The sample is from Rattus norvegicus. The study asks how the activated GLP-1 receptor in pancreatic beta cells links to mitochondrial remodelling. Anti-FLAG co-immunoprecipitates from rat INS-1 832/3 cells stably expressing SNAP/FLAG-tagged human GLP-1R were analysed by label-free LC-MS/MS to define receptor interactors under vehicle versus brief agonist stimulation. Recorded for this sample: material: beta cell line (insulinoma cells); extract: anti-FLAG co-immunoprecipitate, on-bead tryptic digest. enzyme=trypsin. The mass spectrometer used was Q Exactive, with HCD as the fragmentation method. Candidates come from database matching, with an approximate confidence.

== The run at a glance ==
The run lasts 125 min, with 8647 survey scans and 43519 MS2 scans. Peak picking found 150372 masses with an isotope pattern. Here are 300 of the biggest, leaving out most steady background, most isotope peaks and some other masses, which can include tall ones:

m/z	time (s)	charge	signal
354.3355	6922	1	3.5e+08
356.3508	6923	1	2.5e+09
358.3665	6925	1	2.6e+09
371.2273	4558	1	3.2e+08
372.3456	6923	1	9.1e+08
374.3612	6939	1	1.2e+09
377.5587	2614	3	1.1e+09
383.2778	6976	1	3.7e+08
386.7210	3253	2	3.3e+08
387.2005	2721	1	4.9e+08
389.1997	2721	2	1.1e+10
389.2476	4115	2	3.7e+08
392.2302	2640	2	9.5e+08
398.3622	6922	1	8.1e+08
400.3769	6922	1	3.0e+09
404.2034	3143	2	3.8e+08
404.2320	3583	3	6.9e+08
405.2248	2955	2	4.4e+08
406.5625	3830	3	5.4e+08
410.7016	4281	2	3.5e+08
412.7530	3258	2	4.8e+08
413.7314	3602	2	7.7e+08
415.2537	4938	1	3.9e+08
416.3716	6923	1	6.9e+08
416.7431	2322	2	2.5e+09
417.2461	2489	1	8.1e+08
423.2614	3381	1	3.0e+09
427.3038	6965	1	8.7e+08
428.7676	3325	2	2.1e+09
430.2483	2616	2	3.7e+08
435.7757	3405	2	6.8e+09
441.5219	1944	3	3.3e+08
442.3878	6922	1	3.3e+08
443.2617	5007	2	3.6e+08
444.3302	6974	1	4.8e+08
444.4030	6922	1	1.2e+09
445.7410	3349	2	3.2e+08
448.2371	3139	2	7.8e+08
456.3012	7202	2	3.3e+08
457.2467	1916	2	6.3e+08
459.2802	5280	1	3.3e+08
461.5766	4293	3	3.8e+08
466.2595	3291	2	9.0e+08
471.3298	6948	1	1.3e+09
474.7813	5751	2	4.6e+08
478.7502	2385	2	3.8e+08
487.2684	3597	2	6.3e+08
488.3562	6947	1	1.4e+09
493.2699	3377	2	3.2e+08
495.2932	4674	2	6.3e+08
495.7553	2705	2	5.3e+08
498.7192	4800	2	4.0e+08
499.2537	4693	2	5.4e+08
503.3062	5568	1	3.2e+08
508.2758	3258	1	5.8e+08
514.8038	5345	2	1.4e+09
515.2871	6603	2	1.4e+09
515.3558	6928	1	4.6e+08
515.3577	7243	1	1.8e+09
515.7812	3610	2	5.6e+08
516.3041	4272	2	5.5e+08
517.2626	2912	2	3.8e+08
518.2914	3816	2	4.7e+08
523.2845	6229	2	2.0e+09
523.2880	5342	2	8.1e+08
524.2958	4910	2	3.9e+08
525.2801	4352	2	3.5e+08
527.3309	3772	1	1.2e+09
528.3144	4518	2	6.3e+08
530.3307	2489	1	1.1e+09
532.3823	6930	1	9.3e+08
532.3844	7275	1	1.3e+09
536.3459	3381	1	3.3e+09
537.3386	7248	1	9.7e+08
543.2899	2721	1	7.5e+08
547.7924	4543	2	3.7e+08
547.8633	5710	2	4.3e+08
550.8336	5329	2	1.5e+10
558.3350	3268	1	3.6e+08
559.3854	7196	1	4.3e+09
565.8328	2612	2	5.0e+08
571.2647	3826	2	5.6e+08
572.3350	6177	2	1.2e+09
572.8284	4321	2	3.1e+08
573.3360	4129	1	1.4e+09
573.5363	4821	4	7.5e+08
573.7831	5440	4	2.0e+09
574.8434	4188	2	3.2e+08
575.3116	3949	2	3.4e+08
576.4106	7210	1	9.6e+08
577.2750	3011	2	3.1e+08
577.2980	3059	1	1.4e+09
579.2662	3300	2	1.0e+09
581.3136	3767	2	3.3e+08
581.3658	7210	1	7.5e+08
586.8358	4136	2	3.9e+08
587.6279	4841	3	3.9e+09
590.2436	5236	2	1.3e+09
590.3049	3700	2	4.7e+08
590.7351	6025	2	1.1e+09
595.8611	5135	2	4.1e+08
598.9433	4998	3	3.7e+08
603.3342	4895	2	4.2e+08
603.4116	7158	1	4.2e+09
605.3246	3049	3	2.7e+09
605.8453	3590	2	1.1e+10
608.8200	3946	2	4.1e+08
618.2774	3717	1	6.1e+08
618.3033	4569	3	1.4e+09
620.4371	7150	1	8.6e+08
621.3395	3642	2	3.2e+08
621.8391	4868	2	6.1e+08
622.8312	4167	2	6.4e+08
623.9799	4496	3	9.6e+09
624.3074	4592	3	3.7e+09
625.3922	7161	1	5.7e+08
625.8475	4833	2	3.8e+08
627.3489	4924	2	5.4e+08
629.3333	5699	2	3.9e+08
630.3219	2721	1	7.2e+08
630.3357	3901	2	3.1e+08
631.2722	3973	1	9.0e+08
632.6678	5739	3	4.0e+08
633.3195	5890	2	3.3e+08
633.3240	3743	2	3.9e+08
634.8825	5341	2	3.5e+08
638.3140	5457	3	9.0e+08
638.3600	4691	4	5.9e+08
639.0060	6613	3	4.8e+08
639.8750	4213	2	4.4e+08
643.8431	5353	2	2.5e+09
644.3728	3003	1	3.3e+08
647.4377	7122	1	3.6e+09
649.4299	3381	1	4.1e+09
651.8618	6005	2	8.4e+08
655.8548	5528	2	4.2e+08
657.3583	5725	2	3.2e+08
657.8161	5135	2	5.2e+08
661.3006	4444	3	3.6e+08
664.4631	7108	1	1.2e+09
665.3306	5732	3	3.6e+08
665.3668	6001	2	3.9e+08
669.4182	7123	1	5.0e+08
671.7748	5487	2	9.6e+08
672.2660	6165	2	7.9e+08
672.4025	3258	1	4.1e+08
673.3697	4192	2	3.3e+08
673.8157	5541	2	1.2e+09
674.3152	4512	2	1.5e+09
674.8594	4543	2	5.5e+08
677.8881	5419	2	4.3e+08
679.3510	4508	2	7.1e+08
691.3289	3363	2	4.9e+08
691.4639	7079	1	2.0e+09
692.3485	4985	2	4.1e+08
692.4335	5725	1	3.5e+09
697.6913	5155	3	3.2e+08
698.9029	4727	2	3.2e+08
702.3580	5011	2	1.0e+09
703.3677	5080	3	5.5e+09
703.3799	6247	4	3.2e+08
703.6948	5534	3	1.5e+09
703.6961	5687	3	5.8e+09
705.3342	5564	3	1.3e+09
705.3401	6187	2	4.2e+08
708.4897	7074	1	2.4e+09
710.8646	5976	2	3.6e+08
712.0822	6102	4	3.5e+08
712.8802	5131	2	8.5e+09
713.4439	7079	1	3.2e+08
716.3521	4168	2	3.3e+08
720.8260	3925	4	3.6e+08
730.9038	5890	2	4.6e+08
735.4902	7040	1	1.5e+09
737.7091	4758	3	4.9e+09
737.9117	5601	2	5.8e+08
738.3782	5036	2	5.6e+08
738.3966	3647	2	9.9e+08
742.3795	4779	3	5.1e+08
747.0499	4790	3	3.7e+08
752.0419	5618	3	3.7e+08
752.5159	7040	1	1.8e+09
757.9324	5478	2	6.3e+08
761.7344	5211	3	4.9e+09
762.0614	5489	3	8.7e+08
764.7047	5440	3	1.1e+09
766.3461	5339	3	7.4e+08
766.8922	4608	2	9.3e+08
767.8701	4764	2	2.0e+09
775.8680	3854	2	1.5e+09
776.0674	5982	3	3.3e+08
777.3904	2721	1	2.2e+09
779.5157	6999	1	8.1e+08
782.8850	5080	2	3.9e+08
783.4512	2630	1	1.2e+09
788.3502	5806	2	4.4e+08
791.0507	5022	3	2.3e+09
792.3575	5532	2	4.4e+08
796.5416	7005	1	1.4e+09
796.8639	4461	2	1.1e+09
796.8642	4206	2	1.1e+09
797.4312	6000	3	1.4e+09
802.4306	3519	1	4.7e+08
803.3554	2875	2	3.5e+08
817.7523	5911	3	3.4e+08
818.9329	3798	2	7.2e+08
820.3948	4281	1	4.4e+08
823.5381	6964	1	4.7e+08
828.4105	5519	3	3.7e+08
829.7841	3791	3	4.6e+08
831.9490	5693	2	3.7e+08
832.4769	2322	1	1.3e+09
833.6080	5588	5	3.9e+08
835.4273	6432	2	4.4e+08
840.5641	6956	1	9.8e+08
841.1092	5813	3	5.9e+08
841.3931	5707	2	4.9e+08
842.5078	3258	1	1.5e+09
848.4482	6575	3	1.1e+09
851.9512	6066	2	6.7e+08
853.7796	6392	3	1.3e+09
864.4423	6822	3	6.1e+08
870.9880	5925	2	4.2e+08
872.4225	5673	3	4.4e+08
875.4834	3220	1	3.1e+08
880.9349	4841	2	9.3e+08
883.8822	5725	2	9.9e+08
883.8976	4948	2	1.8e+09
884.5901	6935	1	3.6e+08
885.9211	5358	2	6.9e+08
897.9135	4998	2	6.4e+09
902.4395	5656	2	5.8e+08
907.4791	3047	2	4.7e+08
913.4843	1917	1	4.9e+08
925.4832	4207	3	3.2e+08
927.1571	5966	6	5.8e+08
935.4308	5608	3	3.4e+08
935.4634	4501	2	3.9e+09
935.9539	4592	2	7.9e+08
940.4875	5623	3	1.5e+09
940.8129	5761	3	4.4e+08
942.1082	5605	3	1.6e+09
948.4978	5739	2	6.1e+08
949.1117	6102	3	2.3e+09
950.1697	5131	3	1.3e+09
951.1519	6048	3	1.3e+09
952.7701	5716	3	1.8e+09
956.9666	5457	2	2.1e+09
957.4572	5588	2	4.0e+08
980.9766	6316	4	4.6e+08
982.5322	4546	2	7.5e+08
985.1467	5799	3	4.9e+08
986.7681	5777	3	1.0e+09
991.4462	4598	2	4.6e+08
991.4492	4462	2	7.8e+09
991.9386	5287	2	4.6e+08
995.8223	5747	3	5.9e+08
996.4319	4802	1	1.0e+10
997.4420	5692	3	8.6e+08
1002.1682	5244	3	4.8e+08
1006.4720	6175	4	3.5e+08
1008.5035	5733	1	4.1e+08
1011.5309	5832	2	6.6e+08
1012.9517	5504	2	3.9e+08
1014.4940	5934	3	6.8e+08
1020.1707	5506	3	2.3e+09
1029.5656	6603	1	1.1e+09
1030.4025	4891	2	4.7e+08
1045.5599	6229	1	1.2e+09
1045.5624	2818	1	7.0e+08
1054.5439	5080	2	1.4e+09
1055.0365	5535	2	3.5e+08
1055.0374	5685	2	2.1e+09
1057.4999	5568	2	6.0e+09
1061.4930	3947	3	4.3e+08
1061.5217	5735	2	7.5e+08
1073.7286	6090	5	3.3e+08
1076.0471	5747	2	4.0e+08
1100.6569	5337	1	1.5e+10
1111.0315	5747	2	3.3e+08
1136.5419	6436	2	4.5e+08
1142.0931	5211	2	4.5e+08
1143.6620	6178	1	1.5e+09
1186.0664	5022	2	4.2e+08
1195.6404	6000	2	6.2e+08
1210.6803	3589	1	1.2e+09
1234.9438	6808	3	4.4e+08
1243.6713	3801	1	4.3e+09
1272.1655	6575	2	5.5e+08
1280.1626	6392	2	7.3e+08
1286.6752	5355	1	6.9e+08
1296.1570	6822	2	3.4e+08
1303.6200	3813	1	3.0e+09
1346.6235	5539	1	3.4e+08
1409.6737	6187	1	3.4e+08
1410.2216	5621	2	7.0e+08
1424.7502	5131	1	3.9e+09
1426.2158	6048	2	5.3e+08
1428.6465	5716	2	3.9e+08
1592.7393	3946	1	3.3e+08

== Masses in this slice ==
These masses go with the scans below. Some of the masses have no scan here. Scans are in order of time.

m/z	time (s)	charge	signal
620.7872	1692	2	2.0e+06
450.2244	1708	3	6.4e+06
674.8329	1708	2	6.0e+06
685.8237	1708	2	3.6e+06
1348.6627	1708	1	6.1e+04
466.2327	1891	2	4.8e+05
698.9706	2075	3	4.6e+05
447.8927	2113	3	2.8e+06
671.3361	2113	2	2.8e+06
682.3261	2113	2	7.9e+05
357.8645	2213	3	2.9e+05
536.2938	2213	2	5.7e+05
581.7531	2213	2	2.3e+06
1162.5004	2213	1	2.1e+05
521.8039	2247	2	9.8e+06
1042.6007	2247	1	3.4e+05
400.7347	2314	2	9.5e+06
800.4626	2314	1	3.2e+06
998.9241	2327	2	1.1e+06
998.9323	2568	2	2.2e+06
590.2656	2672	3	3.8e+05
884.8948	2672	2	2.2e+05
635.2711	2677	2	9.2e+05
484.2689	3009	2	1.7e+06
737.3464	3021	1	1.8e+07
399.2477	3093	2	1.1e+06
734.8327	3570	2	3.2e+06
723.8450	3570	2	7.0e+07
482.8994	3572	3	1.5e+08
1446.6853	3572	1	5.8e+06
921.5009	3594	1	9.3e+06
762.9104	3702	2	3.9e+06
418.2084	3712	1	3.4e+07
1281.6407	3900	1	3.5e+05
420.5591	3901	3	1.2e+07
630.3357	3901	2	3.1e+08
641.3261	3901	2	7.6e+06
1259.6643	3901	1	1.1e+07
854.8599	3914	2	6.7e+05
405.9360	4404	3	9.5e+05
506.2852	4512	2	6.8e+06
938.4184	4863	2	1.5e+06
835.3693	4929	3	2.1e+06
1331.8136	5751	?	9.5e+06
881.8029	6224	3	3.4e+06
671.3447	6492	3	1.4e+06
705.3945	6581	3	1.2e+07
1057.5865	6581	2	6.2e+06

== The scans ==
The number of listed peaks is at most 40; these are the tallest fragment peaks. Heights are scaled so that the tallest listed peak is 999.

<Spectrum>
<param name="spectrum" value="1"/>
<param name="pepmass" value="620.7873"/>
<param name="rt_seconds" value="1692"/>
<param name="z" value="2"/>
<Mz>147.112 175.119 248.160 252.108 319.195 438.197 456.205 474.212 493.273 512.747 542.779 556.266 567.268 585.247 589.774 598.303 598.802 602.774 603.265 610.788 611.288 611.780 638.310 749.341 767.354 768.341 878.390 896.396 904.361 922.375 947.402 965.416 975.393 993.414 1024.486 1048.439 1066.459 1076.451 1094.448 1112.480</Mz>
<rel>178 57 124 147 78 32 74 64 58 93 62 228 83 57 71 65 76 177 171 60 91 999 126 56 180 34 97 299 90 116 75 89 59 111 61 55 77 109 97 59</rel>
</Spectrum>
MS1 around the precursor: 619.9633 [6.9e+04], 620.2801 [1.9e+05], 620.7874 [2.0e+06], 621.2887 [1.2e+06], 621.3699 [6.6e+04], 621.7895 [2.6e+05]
Best hit: ESKEEAPEATK, carrying a sodium ion in place of a proton (+21.982 Da) at an undetermined site, probability 0.90
Fragment assignments: 147.112 [y1]; 248.160 [y2]; 319.195 [y3]; 567.268 [y5]; 638.310 [y6]; 767.354 [y7]; 896.396 [y8]; 1024.486 [y9]; 512.747 [y9²⁺]; 556.266 [y10²⁺]; 474.212 [b4]; 603.265 [b5]; 922.375 [b8]; 993.414 [b9]; 1094.448 [b10]; 749.341 [y7-H2O]; 878.390 [y8-H2O]; 456.205 [b4-H2O]; 585.247 [b5-H2O]; 904.361 [b8-H2O]; 975.393 [b9-H2O]; 1076.451 [b10-H2O]; 965.416 [a9]; 1066.459 [a10]; 611.780 [precursor-H2O²⁺]

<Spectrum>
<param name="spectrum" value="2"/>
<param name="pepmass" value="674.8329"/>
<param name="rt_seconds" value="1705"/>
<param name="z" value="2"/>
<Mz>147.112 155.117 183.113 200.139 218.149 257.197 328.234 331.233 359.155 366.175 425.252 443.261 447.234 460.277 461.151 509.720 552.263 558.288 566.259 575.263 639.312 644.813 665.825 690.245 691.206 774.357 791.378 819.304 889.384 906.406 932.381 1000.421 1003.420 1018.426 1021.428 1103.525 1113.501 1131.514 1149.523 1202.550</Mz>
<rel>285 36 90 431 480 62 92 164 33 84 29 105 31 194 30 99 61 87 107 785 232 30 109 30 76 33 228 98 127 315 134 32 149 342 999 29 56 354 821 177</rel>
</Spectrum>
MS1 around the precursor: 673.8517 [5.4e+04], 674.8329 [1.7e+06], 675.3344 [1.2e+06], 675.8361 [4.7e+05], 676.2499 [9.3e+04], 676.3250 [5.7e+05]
Best hit: AKKDDTDDEIAK, probability 0.99
Fragment assignments: 147.112 [y1]; 218.149 [y2]; 331.233 [y3]; 460.277 [y4]; 791.378 [y7]; 906.406 [y8]; 1021.428 [y9]; 1149.523 [y10]; 575.263 [y10²⁺]; 639.312 [y11²⁺]; 200.139 [b2]; 328.234 [b3]; 443.261 [b4]; 558.288 [b5]; 774.357 [b7]; 889.384 [b8]; 1018.426 [b9]; 509.720 [b9²⁺]; 1131.514 [b10]; 566.259 [b10²⁺]; 1202.550 [b11]; 1003.420 [y9-H2O]; 183.113 [b2-NH3]; 425.252 [b4-H2O]; 1000.421 [b9-H2O]; 1113.501 [b10-H2O]; 1103.525 [a10]; 665.825 [precursor-H2O²⁺]; 257.197 [KK internal]; 359.155 [KDD internal]; 461.151 [TDDE internal]

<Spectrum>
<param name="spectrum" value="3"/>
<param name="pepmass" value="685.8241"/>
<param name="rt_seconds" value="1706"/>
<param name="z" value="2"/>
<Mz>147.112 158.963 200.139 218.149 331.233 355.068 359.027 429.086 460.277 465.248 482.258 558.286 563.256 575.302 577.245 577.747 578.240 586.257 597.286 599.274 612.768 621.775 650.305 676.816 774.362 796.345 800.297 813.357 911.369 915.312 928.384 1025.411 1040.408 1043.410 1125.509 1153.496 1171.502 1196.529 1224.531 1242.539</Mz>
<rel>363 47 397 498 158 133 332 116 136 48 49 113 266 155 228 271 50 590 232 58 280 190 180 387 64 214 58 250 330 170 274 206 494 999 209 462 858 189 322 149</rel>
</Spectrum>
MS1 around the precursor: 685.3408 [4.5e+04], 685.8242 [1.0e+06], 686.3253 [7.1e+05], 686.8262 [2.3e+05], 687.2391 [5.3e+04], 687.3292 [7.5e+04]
Relative to scan 2, the neutral mass is about 21.98 Da heavier. The peaks in common include that scan's b2, b5, y1, y2, y3 and y4. Shifted by that mass: scan 2's b7 to 796.345, b8 to 911.369, b9 to 1040.408, b10 to 1153.496, b11 to 1224.531.
Best hit: AKKDDTDDEIAK, carrying a sodium ion in place of a proton (+21.982 Da) at an undetermined site, probability 0.90
Fragment assignments: 147.112 [y1]; 218.149 [y2]; 331.233 [y3]; 460.277 [y4]; 575.302 [y5]; 813.357 [y7]; 928.384 [y8]; 1043.410 [y9]; 1171.502 [y10]; 586.257 [y10²⁺]; 650.305 [y11²⁺]; 200.139 [b2]; 558.286 [b5]; 796.345 [b7]; 911.369 [b8]; 1040.408 [b9]; 1153.496 [b10]; 1224.531 [b11]; 612.768 [b11²⁺]; 577.747 [y10-NH3²⁺]; 1196.529 [a11]; 676.816 [precursor-H2O²⁺]

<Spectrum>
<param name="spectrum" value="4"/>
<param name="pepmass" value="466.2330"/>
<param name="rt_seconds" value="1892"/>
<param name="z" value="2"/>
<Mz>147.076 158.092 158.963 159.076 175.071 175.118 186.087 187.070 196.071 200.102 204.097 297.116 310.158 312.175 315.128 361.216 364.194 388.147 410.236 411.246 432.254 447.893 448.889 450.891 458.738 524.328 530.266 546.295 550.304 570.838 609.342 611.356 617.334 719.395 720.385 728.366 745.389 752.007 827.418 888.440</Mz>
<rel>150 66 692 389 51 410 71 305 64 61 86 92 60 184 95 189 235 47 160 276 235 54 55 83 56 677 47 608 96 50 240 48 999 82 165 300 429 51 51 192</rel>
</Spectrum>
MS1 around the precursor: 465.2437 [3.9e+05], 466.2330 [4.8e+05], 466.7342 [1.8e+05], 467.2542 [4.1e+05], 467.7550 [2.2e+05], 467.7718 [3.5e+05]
Best hit: DAQANASVR, probability 0.99
Fragment assignments: 175.118 [y1]; 361.216 [y3]; 432.254 [y4]; 546.295 [y5]; 617.334 [y6]; 745.389 [y7]; 187.070 [b2]; 315.128 [b3]; 158.092 [y1-NH3]; 728.366 [y7-NH3]; 364.194 [y7-H2O²⁺]; 297.116 [b3-H2O]; 159.076 [a2]; 186.087 [AN internal]; 200.102 [AQ internal]

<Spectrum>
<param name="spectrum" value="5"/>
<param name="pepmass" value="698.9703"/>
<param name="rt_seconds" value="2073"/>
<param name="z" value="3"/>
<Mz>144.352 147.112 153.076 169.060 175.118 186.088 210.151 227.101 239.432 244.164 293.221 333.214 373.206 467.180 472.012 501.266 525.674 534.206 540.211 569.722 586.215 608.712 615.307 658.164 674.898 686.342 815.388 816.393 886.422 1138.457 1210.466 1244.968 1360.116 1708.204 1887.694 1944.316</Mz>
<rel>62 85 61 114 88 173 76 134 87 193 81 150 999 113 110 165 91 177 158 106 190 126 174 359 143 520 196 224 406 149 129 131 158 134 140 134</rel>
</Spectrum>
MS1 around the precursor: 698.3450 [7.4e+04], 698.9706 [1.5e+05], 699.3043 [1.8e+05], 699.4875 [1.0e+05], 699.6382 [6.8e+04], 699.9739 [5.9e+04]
Best hit: GQEAGHEAGGEDAAEANGAPEK, probability 0.90
Fragment assignments: 147.112 [y1]; 373.206 [y3]; 501.266 [y5]; 615.307 [y6]; 686.342 [y7]; 815.388 [y8]; 886.422 [y9]; 186.088 [b2]; 569.722 [b12²⁺]; 169.060 [b2-NH3]; 227.101 [PE internal]

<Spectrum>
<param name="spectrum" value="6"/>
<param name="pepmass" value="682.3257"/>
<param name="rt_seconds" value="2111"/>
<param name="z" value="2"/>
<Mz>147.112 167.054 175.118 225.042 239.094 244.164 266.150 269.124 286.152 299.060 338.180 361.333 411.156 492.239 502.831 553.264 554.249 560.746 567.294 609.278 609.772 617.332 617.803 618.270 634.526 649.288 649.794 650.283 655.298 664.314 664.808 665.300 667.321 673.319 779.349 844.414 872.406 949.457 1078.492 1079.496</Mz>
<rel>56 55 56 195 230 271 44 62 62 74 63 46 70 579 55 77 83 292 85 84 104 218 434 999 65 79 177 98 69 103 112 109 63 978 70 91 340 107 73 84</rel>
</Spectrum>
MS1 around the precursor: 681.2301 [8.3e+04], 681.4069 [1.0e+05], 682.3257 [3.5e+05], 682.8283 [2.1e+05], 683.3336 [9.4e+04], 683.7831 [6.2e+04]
Best hit: EREAVSAEPEPK with a sodium ion in place of a proton (+21.982 Da) (unlocalised), probability 0.90
Fragment assignments: 147.112 [y1]; 244.164 [y2]; 492.239 [y4]; 779.349 [y7]; 949.457 [y9]; 1078.492 [y10]; 617.803 [y11²⁺]; 286.152 [b2]; 872.406 [b8]; 560.746 [b10²⁺]; 609.278 [b11²⁺]; 269.124 [b2-NH3]; 567.294 [b5-H2O]; 655.298 [b6-NH3]; 844.414 [a8]; 673.319 [precursor-H2O²⁺]; 1079.496 [y10+i]

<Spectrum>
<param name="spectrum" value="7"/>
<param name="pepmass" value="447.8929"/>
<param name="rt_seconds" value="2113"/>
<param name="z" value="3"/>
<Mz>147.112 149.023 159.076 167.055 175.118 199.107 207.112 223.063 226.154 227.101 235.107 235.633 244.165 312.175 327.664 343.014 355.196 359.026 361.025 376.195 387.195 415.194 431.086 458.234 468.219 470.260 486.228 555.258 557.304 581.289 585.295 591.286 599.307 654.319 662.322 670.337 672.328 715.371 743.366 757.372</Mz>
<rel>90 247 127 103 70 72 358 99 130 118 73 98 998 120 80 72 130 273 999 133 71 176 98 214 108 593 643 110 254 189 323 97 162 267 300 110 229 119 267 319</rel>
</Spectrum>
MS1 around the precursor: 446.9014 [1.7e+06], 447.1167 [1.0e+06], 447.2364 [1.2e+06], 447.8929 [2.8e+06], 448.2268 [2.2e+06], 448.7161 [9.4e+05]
Compared with scan 6, this peptide measures about 21.98 Da lighter. Shared peaks include scan 6's y1 and y2. Moved by the same mass: scan 6's y4 to 470.260, y7 to 757.372.
Best hit: EREAVSAEPEPK, probability 0.99
Fragment assignments: 147.112 [y1]; 244.165 [y2]; 470.260 [y4]; 235.633 [y4²⁺]; 599.307 [y5]; 670.337 [y6]; 757.372 [y7]; 415.194 [b3]; 486.228 [b4]; 585.295 [b5]; 672.328 [b6]; 743.366 [b7]; 226.154 [y2-H2O]; 355.196 [y3-H2O]; 581.289 [y5-H2O]; 468.219 [b4-H2O]; 235.107 [b4-NH3²⁺]; 654.319 [b6-H2O]; 327.664 [b6-H2O²⁺]; 387.195 [a3]; 458.234 [a4]; 557.304 [a5]; 715.371 [a7]; 159.076 [SA internal]; 199.107 [EP-CO internal]; 227.101 [EP internal]

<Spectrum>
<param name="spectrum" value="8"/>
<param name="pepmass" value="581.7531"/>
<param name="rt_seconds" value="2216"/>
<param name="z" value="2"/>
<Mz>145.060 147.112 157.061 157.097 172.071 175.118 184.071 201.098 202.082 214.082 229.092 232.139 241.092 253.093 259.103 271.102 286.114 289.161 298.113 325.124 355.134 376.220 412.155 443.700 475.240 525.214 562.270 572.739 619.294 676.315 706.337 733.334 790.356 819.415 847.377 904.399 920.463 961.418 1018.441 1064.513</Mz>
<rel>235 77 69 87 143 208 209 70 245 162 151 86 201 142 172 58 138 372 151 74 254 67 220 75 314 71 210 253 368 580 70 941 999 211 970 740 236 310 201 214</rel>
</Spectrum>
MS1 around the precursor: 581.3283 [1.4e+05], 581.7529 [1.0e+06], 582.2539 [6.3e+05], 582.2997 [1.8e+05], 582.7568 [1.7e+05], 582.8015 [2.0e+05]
Best hit: SGGGGGGGGGSWGGR, probability 0.99
Fragment assignments: 175.118 [y1]; 232.139 [y2]; 289.161 [y3]; 475.240 [y4]; 562.270 [y5]; 619.294 [y6]; 676.315 [y7]; 733.334 [y8]; 790.356 [y9]; 847.377 [y10]; 904.399 [y11]; 961.418 [y12]; 1018.441 [y13]; 145.060 [b2]; 202.082 [b3]; 259.103 [b4]; 443.700 [y11-H2O²⁺]; 184.071 [b3-H2O]; 241.092 [b4-H2O]; 298.113 [b5-H2O]; 355.134 [b6-H2O]; 412.155 [b7-H2O]; 572.739 [precursor-H2O²⁺]; 172.071 [GGG internal]; 229.092 [GGGG internal]

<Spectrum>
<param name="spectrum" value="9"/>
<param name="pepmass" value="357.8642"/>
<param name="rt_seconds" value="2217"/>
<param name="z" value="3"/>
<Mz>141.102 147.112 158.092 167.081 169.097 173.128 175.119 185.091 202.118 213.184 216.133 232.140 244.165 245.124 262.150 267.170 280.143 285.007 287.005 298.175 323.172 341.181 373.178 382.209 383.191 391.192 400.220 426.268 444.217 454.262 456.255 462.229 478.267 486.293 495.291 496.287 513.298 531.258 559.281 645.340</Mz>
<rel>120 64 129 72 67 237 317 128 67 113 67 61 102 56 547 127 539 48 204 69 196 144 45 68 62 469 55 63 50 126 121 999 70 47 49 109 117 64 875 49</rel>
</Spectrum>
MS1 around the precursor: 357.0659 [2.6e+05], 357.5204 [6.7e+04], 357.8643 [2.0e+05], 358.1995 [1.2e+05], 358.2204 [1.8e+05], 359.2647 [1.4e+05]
Best hit: SKPSLPAESR, probability 0.99
Fragment assignments: 175.119 [y1]; 262.150 [y2]; 391.192 [y3]; 462.229 [y4]; 559.281 [y5]; 280.143 [y5²⁺]; 216.133 [b2]; 400.220 [b4]; 513.298 [b5]; 158.092 [y1-NH3]; 245.124 [y2-NH3]; 373.178 [y3-H2O]; 444.217 [y4-H2O]; 382.209 [b4-H2O]; 383.191 [b4-NH3]; 495.291 [b5-H2O]; 141.102 [PA-CO internal]; 167.081 [PS-H2O internal]; 169.097 [PA internal]; 185.091 [PS internal]; 298.175 [PSL internal]; 426.268 [KPSL internal]

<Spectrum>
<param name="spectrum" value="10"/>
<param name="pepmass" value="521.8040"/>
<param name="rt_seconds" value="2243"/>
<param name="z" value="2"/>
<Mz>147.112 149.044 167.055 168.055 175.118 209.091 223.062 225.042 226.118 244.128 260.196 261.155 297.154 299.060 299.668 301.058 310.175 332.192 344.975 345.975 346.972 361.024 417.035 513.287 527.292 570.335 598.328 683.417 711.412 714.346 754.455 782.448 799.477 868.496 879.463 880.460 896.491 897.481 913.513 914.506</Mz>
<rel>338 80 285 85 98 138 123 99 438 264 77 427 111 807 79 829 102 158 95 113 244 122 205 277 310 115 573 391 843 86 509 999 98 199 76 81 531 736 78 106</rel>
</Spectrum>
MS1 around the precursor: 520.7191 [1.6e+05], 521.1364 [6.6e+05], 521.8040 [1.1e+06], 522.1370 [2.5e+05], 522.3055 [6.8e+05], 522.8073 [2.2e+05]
Best hit: RLQEALANK, probability 0.99
Fragment assignments: 147.112 [y1]; 261.155 [y2]; 332.192 [y3]; 527.292 [b4]; 598.328 [b5]; 299.668 [b5²⁺]; 711.412 [b6]; 782.448 [b7]; 896.491 [b8]; 244.128 [y2-NH3]; 879.463 [b8-NH3]; 570.335 [a5]; 683.417 [a6]; 754.455 [a7]; 868.496 [a8]; 513.287 [precursor-NH3²⁺]; 880.460 [b8-NH3+i]

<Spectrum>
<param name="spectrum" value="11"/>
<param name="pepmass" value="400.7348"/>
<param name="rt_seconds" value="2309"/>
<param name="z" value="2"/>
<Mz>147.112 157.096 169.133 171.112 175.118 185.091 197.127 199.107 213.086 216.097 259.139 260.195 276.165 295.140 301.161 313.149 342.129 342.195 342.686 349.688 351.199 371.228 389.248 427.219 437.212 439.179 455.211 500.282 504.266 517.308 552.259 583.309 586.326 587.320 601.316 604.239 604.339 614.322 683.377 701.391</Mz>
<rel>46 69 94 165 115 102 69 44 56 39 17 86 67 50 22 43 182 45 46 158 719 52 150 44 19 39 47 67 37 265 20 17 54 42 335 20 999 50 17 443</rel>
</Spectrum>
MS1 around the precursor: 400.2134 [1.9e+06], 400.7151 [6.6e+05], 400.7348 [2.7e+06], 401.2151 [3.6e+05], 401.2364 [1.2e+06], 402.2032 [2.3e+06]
Best hit: VPSQITR, probability 0.99
Fragment assignments: 175.118 [y1]; 276.165 [y2]; 389.248 [y3]; 517.308 [y4]; 604.339 [y5]; 701.391 [y6]; 351.199 [y6²⁺]; 197.127 [b2]; 259.139 [y2-NH3]; 500.282 [y4-NH3]; 586.326 [y5-H2O]; 683.377 [y6-H2O]; 342.195 [y6-H2O²⁺]; 342.686 [y6-NH3²⁺]; 169.133 [a2]; 157.096 [PS-CO internal]; 185.091 [PS internal]; 216.097 [SQ internal]; 295.140 [PSQ-H2O internal]; 313.149 [PSQ internal]

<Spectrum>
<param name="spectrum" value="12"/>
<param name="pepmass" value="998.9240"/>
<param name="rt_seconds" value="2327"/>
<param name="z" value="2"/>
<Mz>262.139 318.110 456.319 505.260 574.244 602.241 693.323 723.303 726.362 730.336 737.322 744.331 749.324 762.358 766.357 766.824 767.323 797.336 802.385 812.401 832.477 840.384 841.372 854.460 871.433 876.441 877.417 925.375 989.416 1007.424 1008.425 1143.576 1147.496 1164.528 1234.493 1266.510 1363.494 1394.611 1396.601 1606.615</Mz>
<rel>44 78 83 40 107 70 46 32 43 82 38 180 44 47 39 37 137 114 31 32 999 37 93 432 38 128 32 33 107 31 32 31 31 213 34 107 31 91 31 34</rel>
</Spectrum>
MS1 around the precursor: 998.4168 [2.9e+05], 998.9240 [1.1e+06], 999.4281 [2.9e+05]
Best hit: MADFHKEEMDEQDKDK with an M+1 precursor, probability 0.99
Fragment assignments: 262.139 [y2]; 505.260 [y4]; 762.358 [y6]; 1008.425 [y8]; 1266.510 [y10]; 1394.611 [y11]; 318.110 [b3]; 602.241 [b5]; 730.336 [b6]; 1234.493 [b10]; 1606.615 [b13]; 925.375 [b15²⁺]; 841.372 [b7-H2O]; 574.244 [a5]; 989.416 [precursor-H2O²⁺]

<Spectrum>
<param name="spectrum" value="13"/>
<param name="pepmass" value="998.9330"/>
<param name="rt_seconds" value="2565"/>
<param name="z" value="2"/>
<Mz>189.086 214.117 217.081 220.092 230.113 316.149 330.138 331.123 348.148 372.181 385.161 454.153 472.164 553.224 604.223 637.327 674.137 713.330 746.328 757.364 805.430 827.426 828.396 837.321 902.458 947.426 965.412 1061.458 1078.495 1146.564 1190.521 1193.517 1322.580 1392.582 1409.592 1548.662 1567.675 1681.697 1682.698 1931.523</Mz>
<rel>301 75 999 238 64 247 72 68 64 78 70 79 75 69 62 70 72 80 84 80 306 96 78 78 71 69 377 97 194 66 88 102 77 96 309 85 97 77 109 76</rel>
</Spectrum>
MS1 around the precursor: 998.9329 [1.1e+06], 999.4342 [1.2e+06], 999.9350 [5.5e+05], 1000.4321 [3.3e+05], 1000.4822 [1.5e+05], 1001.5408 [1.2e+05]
Best hit: SEVNGTSEDIKSEGDTQSN, probability 0.99
Fragment assignments: 220.092 [y2]; 348.148 [y3]; 837.321 [y8]; 965.412 [y9]; 1078.495 [y10]; 1193.517 [y11]; 1322.580 [y12]; 1409.592 [y13]; 1567.675 [y15]; 1681.697 [y16]; 217.081 [b2]; 316.149 [b3]; 1548.662 [b15]; 330.138 [y3-H2O]; 331.123 [y3-NH3]; 604.223 [y6-NH3]; 1061.458 [y10-NH3]; 1392.582 [y13-NH3]; 189.086 [a2]; 214.117 [VN internal]; 230.113 [TQ internal]; 1682.698 [y16+i]

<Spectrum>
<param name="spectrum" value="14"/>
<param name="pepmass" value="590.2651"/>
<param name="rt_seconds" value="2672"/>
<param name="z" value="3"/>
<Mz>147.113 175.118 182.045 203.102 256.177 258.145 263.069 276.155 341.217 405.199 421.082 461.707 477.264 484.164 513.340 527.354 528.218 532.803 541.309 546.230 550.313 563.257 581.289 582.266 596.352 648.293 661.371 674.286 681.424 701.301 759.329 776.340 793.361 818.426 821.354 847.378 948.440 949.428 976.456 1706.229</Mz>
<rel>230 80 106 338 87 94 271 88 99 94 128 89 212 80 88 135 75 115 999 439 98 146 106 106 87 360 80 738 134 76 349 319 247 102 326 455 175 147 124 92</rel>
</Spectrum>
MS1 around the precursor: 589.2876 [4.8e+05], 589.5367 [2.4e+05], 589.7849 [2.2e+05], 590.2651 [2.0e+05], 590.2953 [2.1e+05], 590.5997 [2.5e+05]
Best hit: ERMEQFTAQNEEEK, probability 0.99
Fragment assignments: 147.113 [y1]; 276.155 [y2]; 405.199 [y3]; 203.102 [y3²⁺]; 648.293 [y5]; 776.340 [y6]; 847.378 [y7]; 948.440 [y8]; 546.230 [b4]; 674.286 [b5]; 821.354 [b6]; 461.707 [b7²⁺]; 258.145 [y2-H2O]; 528.218 [b4-H2O]; 793.361 [a6]

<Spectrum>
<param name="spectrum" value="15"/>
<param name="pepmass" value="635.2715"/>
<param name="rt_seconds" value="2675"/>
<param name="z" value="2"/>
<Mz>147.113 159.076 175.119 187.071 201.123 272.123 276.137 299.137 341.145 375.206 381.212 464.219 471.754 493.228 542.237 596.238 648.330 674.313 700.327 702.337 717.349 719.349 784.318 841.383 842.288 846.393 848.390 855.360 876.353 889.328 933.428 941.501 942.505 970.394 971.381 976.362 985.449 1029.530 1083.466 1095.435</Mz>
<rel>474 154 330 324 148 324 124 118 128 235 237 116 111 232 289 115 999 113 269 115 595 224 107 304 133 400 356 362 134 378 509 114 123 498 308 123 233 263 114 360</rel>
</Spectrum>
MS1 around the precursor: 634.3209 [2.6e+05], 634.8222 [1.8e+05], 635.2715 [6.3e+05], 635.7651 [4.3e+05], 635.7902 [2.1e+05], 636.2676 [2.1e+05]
Best hit: GEIDAHEDSFK with a sodium ion in place of a proton (+21.982 Da); the site is not settled, probability 0.90
Fragment assignments: 147.113 [y1]; 381.212 [y3]; 784.318 [y6]; 855.360 [y7]; 970.394 [y8]; 1083.466 [y9]; 542.237 [y9²⁺]; 187.071 [b2]; 889.328 [b8]; 976.362 [b9]; 159.076 [a2]

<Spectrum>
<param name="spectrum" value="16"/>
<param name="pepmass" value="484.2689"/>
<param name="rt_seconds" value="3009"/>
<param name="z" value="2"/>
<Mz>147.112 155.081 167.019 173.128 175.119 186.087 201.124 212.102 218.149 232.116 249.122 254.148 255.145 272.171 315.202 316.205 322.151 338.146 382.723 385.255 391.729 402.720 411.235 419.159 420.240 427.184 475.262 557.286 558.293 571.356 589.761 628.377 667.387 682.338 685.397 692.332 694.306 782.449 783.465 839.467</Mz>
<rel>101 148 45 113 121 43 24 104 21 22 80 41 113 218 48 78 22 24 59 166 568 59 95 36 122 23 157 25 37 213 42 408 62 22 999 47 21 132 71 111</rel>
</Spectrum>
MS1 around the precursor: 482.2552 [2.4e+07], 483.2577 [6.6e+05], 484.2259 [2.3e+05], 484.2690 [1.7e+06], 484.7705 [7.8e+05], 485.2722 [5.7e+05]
Best hit: GAGPGGSVLPR, probability 0.99
Fragment assignments: 175.119 [y1]; 272.171 [y2]; 385.255 [y3]; 571.356 [y5]; 628.377 [y6]; 685.397 [y7]; 782.449 [y8]; 391.729 [y8²⁺]; 839.467 [y9]; 420.240 [y9²⁺]; 186.087 [b3]; 255.145 [y2-NH3]; 667.387 [y7-H2O]; 382.723 [y8-H2O²⁺]; 411.235 [y9-H2O²⁺]; 322.151 [b5-H2O]; 475.262 [precursor-H2O²⁺]; 155.081 [GP internal]; 212.102 [GPG internal]

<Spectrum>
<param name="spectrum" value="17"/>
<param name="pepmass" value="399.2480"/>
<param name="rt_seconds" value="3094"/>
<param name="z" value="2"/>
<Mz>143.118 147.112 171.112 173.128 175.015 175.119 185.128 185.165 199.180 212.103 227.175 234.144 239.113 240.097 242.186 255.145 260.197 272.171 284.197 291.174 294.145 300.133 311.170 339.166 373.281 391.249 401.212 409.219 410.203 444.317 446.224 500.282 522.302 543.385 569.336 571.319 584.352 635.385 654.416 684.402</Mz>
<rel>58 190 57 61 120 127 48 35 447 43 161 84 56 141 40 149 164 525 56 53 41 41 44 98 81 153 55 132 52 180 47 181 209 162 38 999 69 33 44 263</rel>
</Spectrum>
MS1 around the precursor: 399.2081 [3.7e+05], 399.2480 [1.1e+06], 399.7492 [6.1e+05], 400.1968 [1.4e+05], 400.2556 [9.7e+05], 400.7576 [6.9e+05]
Best hit: ILAVEPR, probability 0.99
Fragment assignments: 175.119 [y1]; 272.171 [y2]; 401.212 [y3]; 500.282 [y4]; 571.319 [y5]; 684.402 [y6]; 227.175 [b2]; 255.145 [y2-NH3]; 199.180 [a2]; 143.118 [AV-CO internal]; 171.112 [AV internal]; 185.128 [LA internal]; 284.197 [LAV internal]

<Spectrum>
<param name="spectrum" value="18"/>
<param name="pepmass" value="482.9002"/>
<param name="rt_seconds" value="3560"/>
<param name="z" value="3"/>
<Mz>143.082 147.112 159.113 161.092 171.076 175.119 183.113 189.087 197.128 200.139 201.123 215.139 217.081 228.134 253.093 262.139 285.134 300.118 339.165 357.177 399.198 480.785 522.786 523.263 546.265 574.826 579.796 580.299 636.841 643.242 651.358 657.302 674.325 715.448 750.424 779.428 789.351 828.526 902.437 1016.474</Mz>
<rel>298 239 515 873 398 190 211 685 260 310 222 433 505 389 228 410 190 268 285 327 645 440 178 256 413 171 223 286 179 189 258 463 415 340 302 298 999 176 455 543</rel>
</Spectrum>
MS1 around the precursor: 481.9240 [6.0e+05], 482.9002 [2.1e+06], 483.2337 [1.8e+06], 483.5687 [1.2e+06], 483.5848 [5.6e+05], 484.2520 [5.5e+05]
Best hit: TSELNLDQFHDK, probability 0.99
Fragment assignments: 147.112 [y1]; 262.139 [y2]; 399.198 [y3]; 546.265 [y4]; 674.325 [y5]; 789.351 [y6]; 902.437 [y7]; 1016.474 [y8]; 189.087 [b2]; 657.302 [y5-NH3]; 171.076 [b2-H2O]; 300.118 [b3-H2O]; 161.092 [a2]; 200.139 [LN-CO internal]; 217.081 [SE internal]; 228.134 [LN internal]; 253.093 [HD internal]; 285.134 [FH internal]; 339.165 [ELN-H2O internal]; 357.177 [ELN internal]

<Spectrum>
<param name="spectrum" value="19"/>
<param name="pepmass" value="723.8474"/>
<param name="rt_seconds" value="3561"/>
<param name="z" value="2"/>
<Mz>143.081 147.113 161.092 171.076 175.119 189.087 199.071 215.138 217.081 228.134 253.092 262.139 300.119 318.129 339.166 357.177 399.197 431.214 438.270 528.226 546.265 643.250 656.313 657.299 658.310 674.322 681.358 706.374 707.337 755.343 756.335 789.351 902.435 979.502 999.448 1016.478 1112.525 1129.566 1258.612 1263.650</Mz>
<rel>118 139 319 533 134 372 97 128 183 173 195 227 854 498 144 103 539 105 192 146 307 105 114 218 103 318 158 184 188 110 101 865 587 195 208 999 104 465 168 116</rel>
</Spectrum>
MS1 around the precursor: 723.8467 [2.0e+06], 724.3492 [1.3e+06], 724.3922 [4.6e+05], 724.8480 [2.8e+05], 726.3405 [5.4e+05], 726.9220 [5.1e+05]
The same neutral mass as scan 18, in a different charge state and at about the same time. Recurring here: scan 18's y1, y2, y3, y4, y5, y6, y7 and y8.
Best hit: TSELNLDQFHDK, probability 0.99
Fragment assignments: 147.113 [y1]; 262.139 [y2]; 399.197 [y3]; 546.265 [y4]; 674.322 [y5]; 789.351 [y6]; 902.435 [y7]; 1016.478 [y8]; 1129.566 [y9]; 1258.612 [y10]; 189.087 [b2]; 318.129 [b3]; 431.214 [b4]; 656.313 [y5-H2O]; 657.299 [y5-NH3]; 999.448 [y8-NH3]; 1112.525 [y9-NH3]; 171.076 [b2-H2O]; 300.119 [b3-H2O]; 528.226 [b5-NH3]; 756.335 [b7-NH3]; 161.092 [a2]; 199.071 [SE-H2O internal]; 217.081 [SE internal]; 228.134 [LN internal]; 253.092 [HD internal]; 339.166 [ELN-H2O internal]; 357.177 [ELN internal]

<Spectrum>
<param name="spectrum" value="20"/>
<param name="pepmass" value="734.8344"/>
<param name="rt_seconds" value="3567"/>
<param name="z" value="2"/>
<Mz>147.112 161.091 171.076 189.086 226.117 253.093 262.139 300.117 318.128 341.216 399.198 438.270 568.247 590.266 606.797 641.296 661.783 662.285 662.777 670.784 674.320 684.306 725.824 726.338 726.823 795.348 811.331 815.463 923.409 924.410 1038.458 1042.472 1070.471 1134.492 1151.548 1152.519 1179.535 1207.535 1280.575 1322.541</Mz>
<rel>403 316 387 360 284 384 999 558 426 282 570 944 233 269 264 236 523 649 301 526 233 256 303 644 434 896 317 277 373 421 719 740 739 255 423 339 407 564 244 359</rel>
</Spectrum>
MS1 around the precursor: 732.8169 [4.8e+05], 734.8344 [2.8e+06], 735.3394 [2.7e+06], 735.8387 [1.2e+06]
Against scan 19, the neutral mass is about 21.97 Da heavier. Shared peaks include scan 19's b2, b3, y1, y2, y3 and y5. Moved by the same mass: that scan's y6 to 811.331, y7 to 924.410, y8 to 1038.458, y9 to 1151.548, y10 to 1280.575.
Best hit: TSELNLDQFHDK with a sodium ion in place of a proton (+21.982 Da); the site is not settled, probability 0.90
Fragment assignments: 147.112 [y1]; 262.139 [y2]; 399.198 [y3]; 674.320 [y5]; 811.331 [y6]; 924.410 [y7]; 1038.458 [y8]; 1151.548 [y9]; 1280.575 [y10]; 684.306 [y11²⁺]; 189.086 [b2]; 318.128 [b3]; 795.348 [b7]; 923.409 [b8]; 1070.471 [b9]; 1207.535 [b10]; 1322.541 [b11]; 661.783 [b11²⁺]; 171.076 [b2-H2O]; 300.117 [b3-H2O]; 161.091 [a2]; 1042.472 [a9]; 1179.535 [a10]; 725.824 [precursor-H2O²⁺]; 253.093 [HD internal]; 341.216 [LNL internal]; 662.285 [b11²⁺+i]

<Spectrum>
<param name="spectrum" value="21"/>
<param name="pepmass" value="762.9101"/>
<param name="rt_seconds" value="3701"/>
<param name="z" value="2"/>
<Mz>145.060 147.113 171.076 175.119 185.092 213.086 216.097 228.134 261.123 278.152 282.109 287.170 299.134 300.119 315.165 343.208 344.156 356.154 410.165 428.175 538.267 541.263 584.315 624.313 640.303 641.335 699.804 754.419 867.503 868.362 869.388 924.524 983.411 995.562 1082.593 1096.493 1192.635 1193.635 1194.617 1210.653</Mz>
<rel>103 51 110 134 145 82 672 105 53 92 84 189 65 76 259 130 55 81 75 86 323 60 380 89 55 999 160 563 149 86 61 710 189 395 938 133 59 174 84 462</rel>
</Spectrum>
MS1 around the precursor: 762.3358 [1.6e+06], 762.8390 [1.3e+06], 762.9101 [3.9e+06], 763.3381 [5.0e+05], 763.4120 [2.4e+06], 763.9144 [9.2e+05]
Best hit: SGAVQSAGLLGPGSPAR, probability 0.99
Fragment assignments: 175.119 [y1]; 343.208 [y3]; 584.315 [y6]; 641.335 [y7]; 754.419 [y8]; 867.503 [y9]; 924.524 [y10]; 995.562 [y11]; 1082.593 [y12]; 1210.653 [y13]; 145.060 [b2]; 216.097 [b3]; 315.165 [b4]; 624.313 [y7-NH3]; 1192.635 [y13-H2O]; 1193.635 [y13-NH3]; 640.303 [b8-H2O]; 287.170 [a4]; 185.092 [SP internal]; 228.134 [VQ internal]; 299.134 [GPGS internal]; 344.156 [QSAG internal]

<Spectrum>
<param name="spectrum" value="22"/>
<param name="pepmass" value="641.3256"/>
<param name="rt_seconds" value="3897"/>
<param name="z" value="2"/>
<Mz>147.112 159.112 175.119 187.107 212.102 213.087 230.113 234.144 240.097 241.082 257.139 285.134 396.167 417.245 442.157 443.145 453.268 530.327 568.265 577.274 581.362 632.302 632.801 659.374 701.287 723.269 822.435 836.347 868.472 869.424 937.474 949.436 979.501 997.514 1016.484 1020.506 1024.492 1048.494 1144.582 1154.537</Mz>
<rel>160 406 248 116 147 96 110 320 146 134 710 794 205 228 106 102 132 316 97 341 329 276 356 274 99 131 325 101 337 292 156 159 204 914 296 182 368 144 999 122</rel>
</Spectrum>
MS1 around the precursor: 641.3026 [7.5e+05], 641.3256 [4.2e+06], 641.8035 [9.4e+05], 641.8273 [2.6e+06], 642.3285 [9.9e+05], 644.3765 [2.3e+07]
Best hit: HFEATDILVSK, carrying a sodium ion in place of a proton (+21.982 Da) at an undetermined site, probability 0.90
Fragment assignments: 147.112 [y1]; 234.144 [y2]; 868.472 [y8]; 997.514 [y9]; 1144.582 [y10]; 285.134 [b2]; 723.269 [b6]; 836.347 [b7]; 949.436 [b8]; 1048.494 [b9]; 979.501 [y9-H2O]; 396.167 [b3-H2O]; 257.139 [a2]; 1020.506 [a9]; 159.112 [VS-CO internal]; 187.107 [VS internal]

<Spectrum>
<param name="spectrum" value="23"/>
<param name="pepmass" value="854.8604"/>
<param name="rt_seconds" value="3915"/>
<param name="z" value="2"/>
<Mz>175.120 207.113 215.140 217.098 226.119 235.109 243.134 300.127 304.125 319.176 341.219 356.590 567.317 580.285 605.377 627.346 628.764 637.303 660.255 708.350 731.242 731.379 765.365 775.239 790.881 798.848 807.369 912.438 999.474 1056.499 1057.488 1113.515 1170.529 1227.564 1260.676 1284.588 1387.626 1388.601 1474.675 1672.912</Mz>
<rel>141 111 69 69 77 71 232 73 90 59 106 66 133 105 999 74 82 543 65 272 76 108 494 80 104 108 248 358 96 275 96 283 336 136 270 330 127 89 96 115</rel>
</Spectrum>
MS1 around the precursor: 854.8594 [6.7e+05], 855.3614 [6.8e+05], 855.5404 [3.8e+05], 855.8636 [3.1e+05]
Best hit: FSSCGGGGGSFGAGGGFGSR, probability 0.99
Fragment assignments: 175.120 [y1]; 319.176 [y3]; 580.285 [y6]; 637.303 [y7]; 708.350 [y8]; 765.365 [y9]; 912.438 [y10]; 999.474 [y11]; 1056.499 [y12]; 1113.515 [y13]; 1170.529 [y14]; 1227.564 [y15]; 1284.588 [y16]; 235.109 [b2]; 217.098 [b2-H2O]; 304.125 [b3-H2O]; 207.113 [a2]

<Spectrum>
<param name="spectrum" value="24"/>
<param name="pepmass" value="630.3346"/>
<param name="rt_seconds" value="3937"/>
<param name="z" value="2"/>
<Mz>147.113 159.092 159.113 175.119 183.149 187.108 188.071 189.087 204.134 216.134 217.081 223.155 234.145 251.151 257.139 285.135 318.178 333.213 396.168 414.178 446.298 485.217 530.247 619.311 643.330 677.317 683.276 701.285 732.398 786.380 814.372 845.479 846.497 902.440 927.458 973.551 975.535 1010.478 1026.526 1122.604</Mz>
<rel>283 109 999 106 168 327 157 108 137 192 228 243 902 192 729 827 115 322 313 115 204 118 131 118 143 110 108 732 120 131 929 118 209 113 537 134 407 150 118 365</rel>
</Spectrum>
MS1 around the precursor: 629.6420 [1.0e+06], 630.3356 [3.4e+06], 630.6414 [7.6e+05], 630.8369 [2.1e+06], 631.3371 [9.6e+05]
Relative to scan 22, this peptide measures about 21.98 Da lighter. Recurring here: scan 22's b2, y1 and y2. Shifted by that mass: scan 22's b6 to 701.285, b7 to 814.372, b8 to 927.458, b9 to 1026.526, y8 to 846.497.
Best hit: HFEATDILVSK, probability 0.99
Fragment assignments: 147.113 [y1]; 234.145 [y2]; 333.213 [y3]; 446.298 [y4]; 846.497 [y8]; 975.535 [y9]; 1122.604 [y10]; 285.135 [b2]; 414.178 [b3]; 485.217 [b4]; 701.285 [b6]; 814.372 [b7]; 927.458 [b8]; 1026.526 [b9]; 216.134 [y2-H2O]; 396.168 [b3-H2O]; 683.276 [b6-H2O]; 257.139 [a2]; 786.380 [a7]; 159.113 [VS-CO internal]; 187.108 [VS internal]; 189.087 [TD-CO internal]; 217.081 [TD internal]

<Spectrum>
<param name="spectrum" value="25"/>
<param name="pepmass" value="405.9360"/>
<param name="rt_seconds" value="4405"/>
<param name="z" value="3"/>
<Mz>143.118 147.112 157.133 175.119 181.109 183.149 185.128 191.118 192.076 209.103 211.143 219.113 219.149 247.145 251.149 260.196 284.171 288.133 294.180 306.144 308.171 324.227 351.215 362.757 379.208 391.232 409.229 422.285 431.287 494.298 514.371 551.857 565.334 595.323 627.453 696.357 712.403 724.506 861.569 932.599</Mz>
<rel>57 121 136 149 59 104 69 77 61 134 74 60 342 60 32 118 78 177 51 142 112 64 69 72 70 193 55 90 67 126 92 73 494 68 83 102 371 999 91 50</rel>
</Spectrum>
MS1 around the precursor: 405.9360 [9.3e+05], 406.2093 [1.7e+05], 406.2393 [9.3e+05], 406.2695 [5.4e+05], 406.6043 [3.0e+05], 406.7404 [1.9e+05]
Best hit: LAVAHPILLLR, probability 0.99
Fragment assignments: 175.119 [y1]; 514.371 [y4]; 627.453 [y5]; 724.506 [y6]; 362.757 [y6²⁺]; 861.569 [y7]; 431.287 [y7²⁺]; 932.599 [y8]; 551.857 [y10²⁺]; 185.128 [b2]; 157.133 [a2]; 308.171 [VAH internal]; 324.227 [PIL internal]; 379.208 [AVAH internal]

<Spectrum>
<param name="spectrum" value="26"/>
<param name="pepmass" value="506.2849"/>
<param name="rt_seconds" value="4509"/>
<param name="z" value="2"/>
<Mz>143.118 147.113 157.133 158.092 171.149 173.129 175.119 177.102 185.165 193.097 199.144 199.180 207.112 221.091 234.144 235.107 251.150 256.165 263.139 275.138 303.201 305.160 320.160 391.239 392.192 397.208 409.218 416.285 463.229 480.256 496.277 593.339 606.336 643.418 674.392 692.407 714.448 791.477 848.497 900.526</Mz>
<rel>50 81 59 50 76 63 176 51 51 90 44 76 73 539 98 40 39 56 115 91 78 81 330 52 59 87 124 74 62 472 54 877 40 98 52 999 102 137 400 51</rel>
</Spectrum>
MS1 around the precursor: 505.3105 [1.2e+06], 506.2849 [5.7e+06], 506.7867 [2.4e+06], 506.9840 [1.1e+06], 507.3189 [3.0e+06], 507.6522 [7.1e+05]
Best hit: YGVVIASFR, probability 0.99
Fragment assignments: 175.119 [y1]; 409.218 [y3]; 480.256 [y4]; 593.339 [y5]; 692.407 [y6]; 791.477 [y7]; 848.497 [y8]; 221.091 [b2]; 320.160 [b3]; 158.092 [y1-NH3]; 305.160 [y2-NH3]; 392.192 [y3-NH3]; 463.229 [y4-NH3]; 674.392 [y6-H2O]; 193.097 [a2]; 171.149 [VV-CO internal]; 199.144 [VV internal]; 207.112 [SF-CO internal]; 235.107 [SF internal]; 256.165 [GVV internal]

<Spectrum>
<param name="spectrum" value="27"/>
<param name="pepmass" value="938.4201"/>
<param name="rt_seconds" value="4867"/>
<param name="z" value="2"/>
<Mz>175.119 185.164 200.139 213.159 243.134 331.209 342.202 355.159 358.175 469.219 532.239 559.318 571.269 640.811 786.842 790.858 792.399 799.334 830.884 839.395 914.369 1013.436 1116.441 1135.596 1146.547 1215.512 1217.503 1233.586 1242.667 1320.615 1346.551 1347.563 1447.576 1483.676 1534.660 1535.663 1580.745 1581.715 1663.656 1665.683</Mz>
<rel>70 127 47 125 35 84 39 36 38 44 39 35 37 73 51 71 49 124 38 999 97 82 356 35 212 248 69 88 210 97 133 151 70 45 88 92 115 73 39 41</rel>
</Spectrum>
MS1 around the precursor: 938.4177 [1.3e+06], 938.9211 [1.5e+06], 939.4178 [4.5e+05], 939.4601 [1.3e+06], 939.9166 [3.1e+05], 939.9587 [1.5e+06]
Best hit: VLESTMVCVDNSEYMR, probability 0.99
Fragment assignments: 175.119 [y1]; 469.219 [y3]; 799.334 [y6]; 914.369 [y7]; 1013.436 [y8]; 1116.441 [y9]; 1215.512 [y10]; 1346.551 [y11]; 1447.576 [y12]; 1663.656 [y14]; 213.159 [b2]; 342.202 [b3]; 185.164 [a2]; 1347.563 [y11+i]

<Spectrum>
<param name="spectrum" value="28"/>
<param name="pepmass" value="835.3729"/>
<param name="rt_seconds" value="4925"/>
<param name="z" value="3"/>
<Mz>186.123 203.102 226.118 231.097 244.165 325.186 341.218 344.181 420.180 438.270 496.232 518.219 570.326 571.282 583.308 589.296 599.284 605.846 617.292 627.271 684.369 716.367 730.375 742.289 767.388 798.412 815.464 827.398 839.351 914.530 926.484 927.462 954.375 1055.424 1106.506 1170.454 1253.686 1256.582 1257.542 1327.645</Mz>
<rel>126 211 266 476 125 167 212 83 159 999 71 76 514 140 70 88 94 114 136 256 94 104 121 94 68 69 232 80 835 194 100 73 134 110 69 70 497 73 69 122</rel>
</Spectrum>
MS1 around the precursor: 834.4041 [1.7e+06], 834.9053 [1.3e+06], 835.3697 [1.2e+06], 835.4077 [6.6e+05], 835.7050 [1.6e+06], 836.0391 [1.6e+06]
Best hit: TELPEKEVFSSSDTDPDMAFCR, probability 0.99
Fragment assignments: 496.232 [y4]; 627.271 [y5]; 742.289 [y6]; 839.351 [y7]; 420.180 [y7²⁺]; 954.375 [y8]; 1055.424 [y9]; 1170.454 [y10]; 231.097 [b2]; 344.181 [b3]; 827.398 [b7]; 926.484 [b8]; 203.102 [a2]; 583.308 [PEKEV internal]; 730.375 [PEKEVF internal]

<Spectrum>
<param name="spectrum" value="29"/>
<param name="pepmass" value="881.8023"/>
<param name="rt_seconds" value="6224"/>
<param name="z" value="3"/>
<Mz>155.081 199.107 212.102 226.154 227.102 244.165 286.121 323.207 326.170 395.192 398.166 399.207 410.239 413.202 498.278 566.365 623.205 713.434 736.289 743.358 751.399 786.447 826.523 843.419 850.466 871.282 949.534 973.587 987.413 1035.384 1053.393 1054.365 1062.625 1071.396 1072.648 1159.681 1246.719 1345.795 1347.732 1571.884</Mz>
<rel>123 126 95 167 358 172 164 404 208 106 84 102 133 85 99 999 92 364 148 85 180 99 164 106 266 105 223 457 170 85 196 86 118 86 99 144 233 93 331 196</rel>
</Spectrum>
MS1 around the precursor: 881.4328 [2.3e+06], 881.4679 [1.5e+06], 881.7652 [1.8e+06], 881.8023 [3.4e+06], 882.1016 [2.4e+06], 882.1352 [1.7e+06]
Best hit: SGTSTPLAQPNVAAPGMLVVTNFLEK with an M+1 precursor, probability 0.60
Fragment assignments: 751.399 [y6]; 850.466 [y7]; 949.534 [y8]; 1062.625 [y9]; 1347.732 [y12]; 843.419 [b9]

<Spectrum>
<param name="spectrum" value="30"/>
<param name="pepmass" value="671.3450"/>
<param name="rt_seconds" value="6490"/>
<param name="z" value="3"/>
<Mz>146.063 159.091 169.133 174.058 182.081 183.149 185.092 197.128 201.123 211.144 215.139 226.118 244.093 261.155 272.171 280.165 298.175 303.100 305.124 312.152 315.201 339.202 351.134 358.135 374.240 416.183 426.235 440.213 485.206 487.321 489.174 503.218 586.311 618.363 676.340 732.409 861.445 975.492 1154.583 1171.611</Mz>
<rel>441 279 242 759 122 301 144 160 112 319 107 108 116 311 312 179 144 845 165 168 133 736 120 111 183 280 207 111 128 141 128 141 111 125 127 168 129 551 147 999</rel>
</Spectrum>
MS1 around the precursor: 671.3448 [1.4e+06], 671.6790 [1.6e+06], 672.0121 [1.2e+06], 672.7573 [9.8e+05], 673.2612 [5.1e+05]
Best hit: (ac)-MELSPLQPVNENMLLNK, probability 0.99
Fragment assignments: 261.155 [y2]; 374.240 [y3]; 487.321 [y4]; 618.363 [y5]; 732.409 [y6]; 861.445 [y7]; 975.492 [y8]; 1171.611 [y10]; 586.311 [y10²⁺]; 174.058 [b1]; 303.100 [b2]; 416.183 [b3]; 503.218 [b4]; 1154.583 [y10-NH3]; 485.206 [b4-H2O]; 146.063 [a1]; 169.133 [PV-CO internal]; 183.149 [PL-CO internal]; 185.092 [SP internal]; 197.128 [PV internal]; 201.123 [LS internal]; 211.144 [PL internal]; 226.118 [QP internal]; 244.093 [NE internal]; 280.165 [LSP-H2O internal]; 298.175 [LSP internal]; 339.202 [PLQ internal]; 358.135 [NEN internal]; 426.235 [SPLQ internal]; 440.213 [PVNE internal]; 489.174 [NENM internal]

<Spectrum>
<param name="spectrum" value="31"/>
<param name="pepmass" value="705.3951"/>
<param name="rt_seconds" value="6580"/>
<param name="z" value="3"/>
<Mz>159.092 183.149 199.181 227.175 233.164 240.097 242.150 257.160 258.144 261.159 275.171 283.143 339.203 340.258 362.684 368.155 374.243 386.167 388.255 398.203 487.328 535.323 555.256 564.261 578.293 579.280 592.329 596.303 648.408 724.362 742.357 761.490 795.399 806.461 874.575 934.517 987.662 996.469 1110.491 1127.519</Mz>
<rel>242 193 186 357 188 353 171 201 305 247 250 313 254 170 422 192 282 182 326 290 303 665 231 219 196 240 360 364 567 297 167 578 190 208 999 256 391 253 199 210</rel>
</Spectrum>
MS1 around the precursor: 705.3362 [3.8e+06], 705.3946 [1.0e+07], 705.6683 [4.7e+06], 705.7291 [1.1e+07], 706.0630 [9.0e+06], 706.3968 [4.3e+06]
Best hit: QQEPIQASNMILLIFLQK, probability 0.99
Fragment assignments: 275.171 [y2]; 388.255 [y3]; 535.323 [y4]; 648.408 [y5]; 761.490 [y6]; 874.575 [y7]; 987.662 [y8]; 386.167 [b3]; 596.303 [b5]; 724.362 [b6]; 795.399 [b7]; 996.469 [b9]; 1127.519 [b10]; 257.160 [y2-H2O]; 258.144 [y2-NH3]; 240.097 [b2-NH3]; 368.155 [b3-H2O]; 578.293 [b5-H2O]; 579.280 [b5-NH3]; 1110.491 [b10-NH3]; 199.181 [IL-CO internal]; 227.175 [IL internal]; 233.164 [IF-CO internal]; 242.150 [IQ internal]; 261.159 [IF internal]; 339.203 [PIQ internal]; 340.258 [ILL internal]; 374.243 [LIF internal]; 487.328 [LLIF internal]

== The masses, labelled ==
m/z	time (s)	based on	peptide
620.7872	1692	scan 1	ESKEEAPEATK + a sodium ion in place of a proton (+21.982 Da) (site open)
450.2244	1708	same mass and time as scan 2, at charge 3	AKKDDTDDEIAK
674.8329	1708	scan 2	AKKDDTDDEIAK
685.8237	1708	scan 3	AKKDDTDDEIAK + a sodium ion in place of a proton (+21.982 Da) (site open)
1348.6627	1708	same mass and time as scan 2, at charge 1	AKKDDTDDEIAK
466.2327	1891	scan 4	DAQANASVR
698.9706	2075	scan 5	GQEAGHEAGGEDAAEANGAPEK
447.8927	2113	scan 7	EREAVSAEPEPK
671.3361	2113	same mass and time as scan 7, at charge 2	EREAVSAEPEPK
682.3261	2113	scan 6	EREAVSAEPEPK with a sodium ion in place of a proton (+21.982 Da) (unlocalised)
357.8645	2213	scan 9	SKPSLPAESR
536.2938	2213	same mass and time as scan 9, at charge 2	SKPSLPAESR
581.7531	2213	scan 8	SGGGGGGGGGSWGGR
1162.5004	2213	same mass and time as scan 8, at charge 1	SGGGGGGGGGSWGGR
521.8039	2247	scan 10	RLQEALANK
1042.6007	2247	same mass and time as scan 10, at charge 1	RLQEALANK
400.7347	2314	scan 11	VPSQITR
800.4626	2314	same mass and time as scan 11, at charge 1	VPSQITR
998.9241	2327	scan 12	MADFHKEEMDEQDKDK with an M+1 precursor
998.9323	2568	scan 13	SEVNGTSEDIKSEGDTQSN
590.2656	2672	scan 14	ERMEQFTAQNEEEK
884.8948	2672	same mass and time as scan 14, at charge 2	ERMEQFTAQNEEEK
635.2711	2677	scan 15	GEIDAHEDSFK + a sodium ion in place of a proton (+21.982 Da) (site open)
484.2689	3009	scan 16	GAGPGGSVLPR
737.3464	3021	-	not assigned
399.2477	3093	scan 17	ILAVEPR
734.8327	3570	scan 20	TSELNLDQFHDK and a sodium ion in place of a proton (+21.982 Da), position not fixed by the fragments
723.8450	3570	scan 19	TSELNLDQFHDK
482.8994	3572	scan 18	TSELNLDQFHDK
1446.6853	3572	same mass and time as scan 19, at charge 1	TSELNLDQFHDK
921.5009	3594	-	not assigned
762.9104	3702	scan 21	SGAVQSAGLLGPGSPAR
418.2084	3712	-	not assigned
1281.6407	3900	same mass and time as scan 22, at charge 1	HFEATDILVSK with a sodium ion in place of a proton (+21.982 Da) (unlocalised)
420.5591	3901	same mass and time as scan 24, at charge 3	HFEATDILVSK
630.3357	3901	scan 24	HFEATDILVSK
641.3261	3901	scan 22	HFEATDILVSK + a sodium ion in place of a proton (+21.982 Da) (site open)
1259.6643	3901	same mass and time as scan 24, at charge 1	HFEATDILVSK
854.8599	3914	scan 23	FSSCGGGGGSFGAGGGFGSR
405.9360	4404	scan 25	LAVAHPILLLR
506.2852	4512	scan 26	YGVVIASFR
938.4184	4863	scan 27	VLESTMVCVDNSEYMR
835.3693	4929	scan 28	TELPEKEVFSSSDTDPDMAFCR
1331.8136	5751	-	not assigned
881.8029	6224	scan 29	SGTSTPLAQPNVAAPGMLVVTNFLEK with an M+1 precursor (uncertain)
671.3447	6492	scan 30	(ac)-MELSPLQPVNENMLLNK
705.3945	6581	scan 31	QQEPIQASNMILLIFLQK
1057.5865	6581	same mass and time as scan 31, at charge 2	QQEPIQASNMILLIFLQK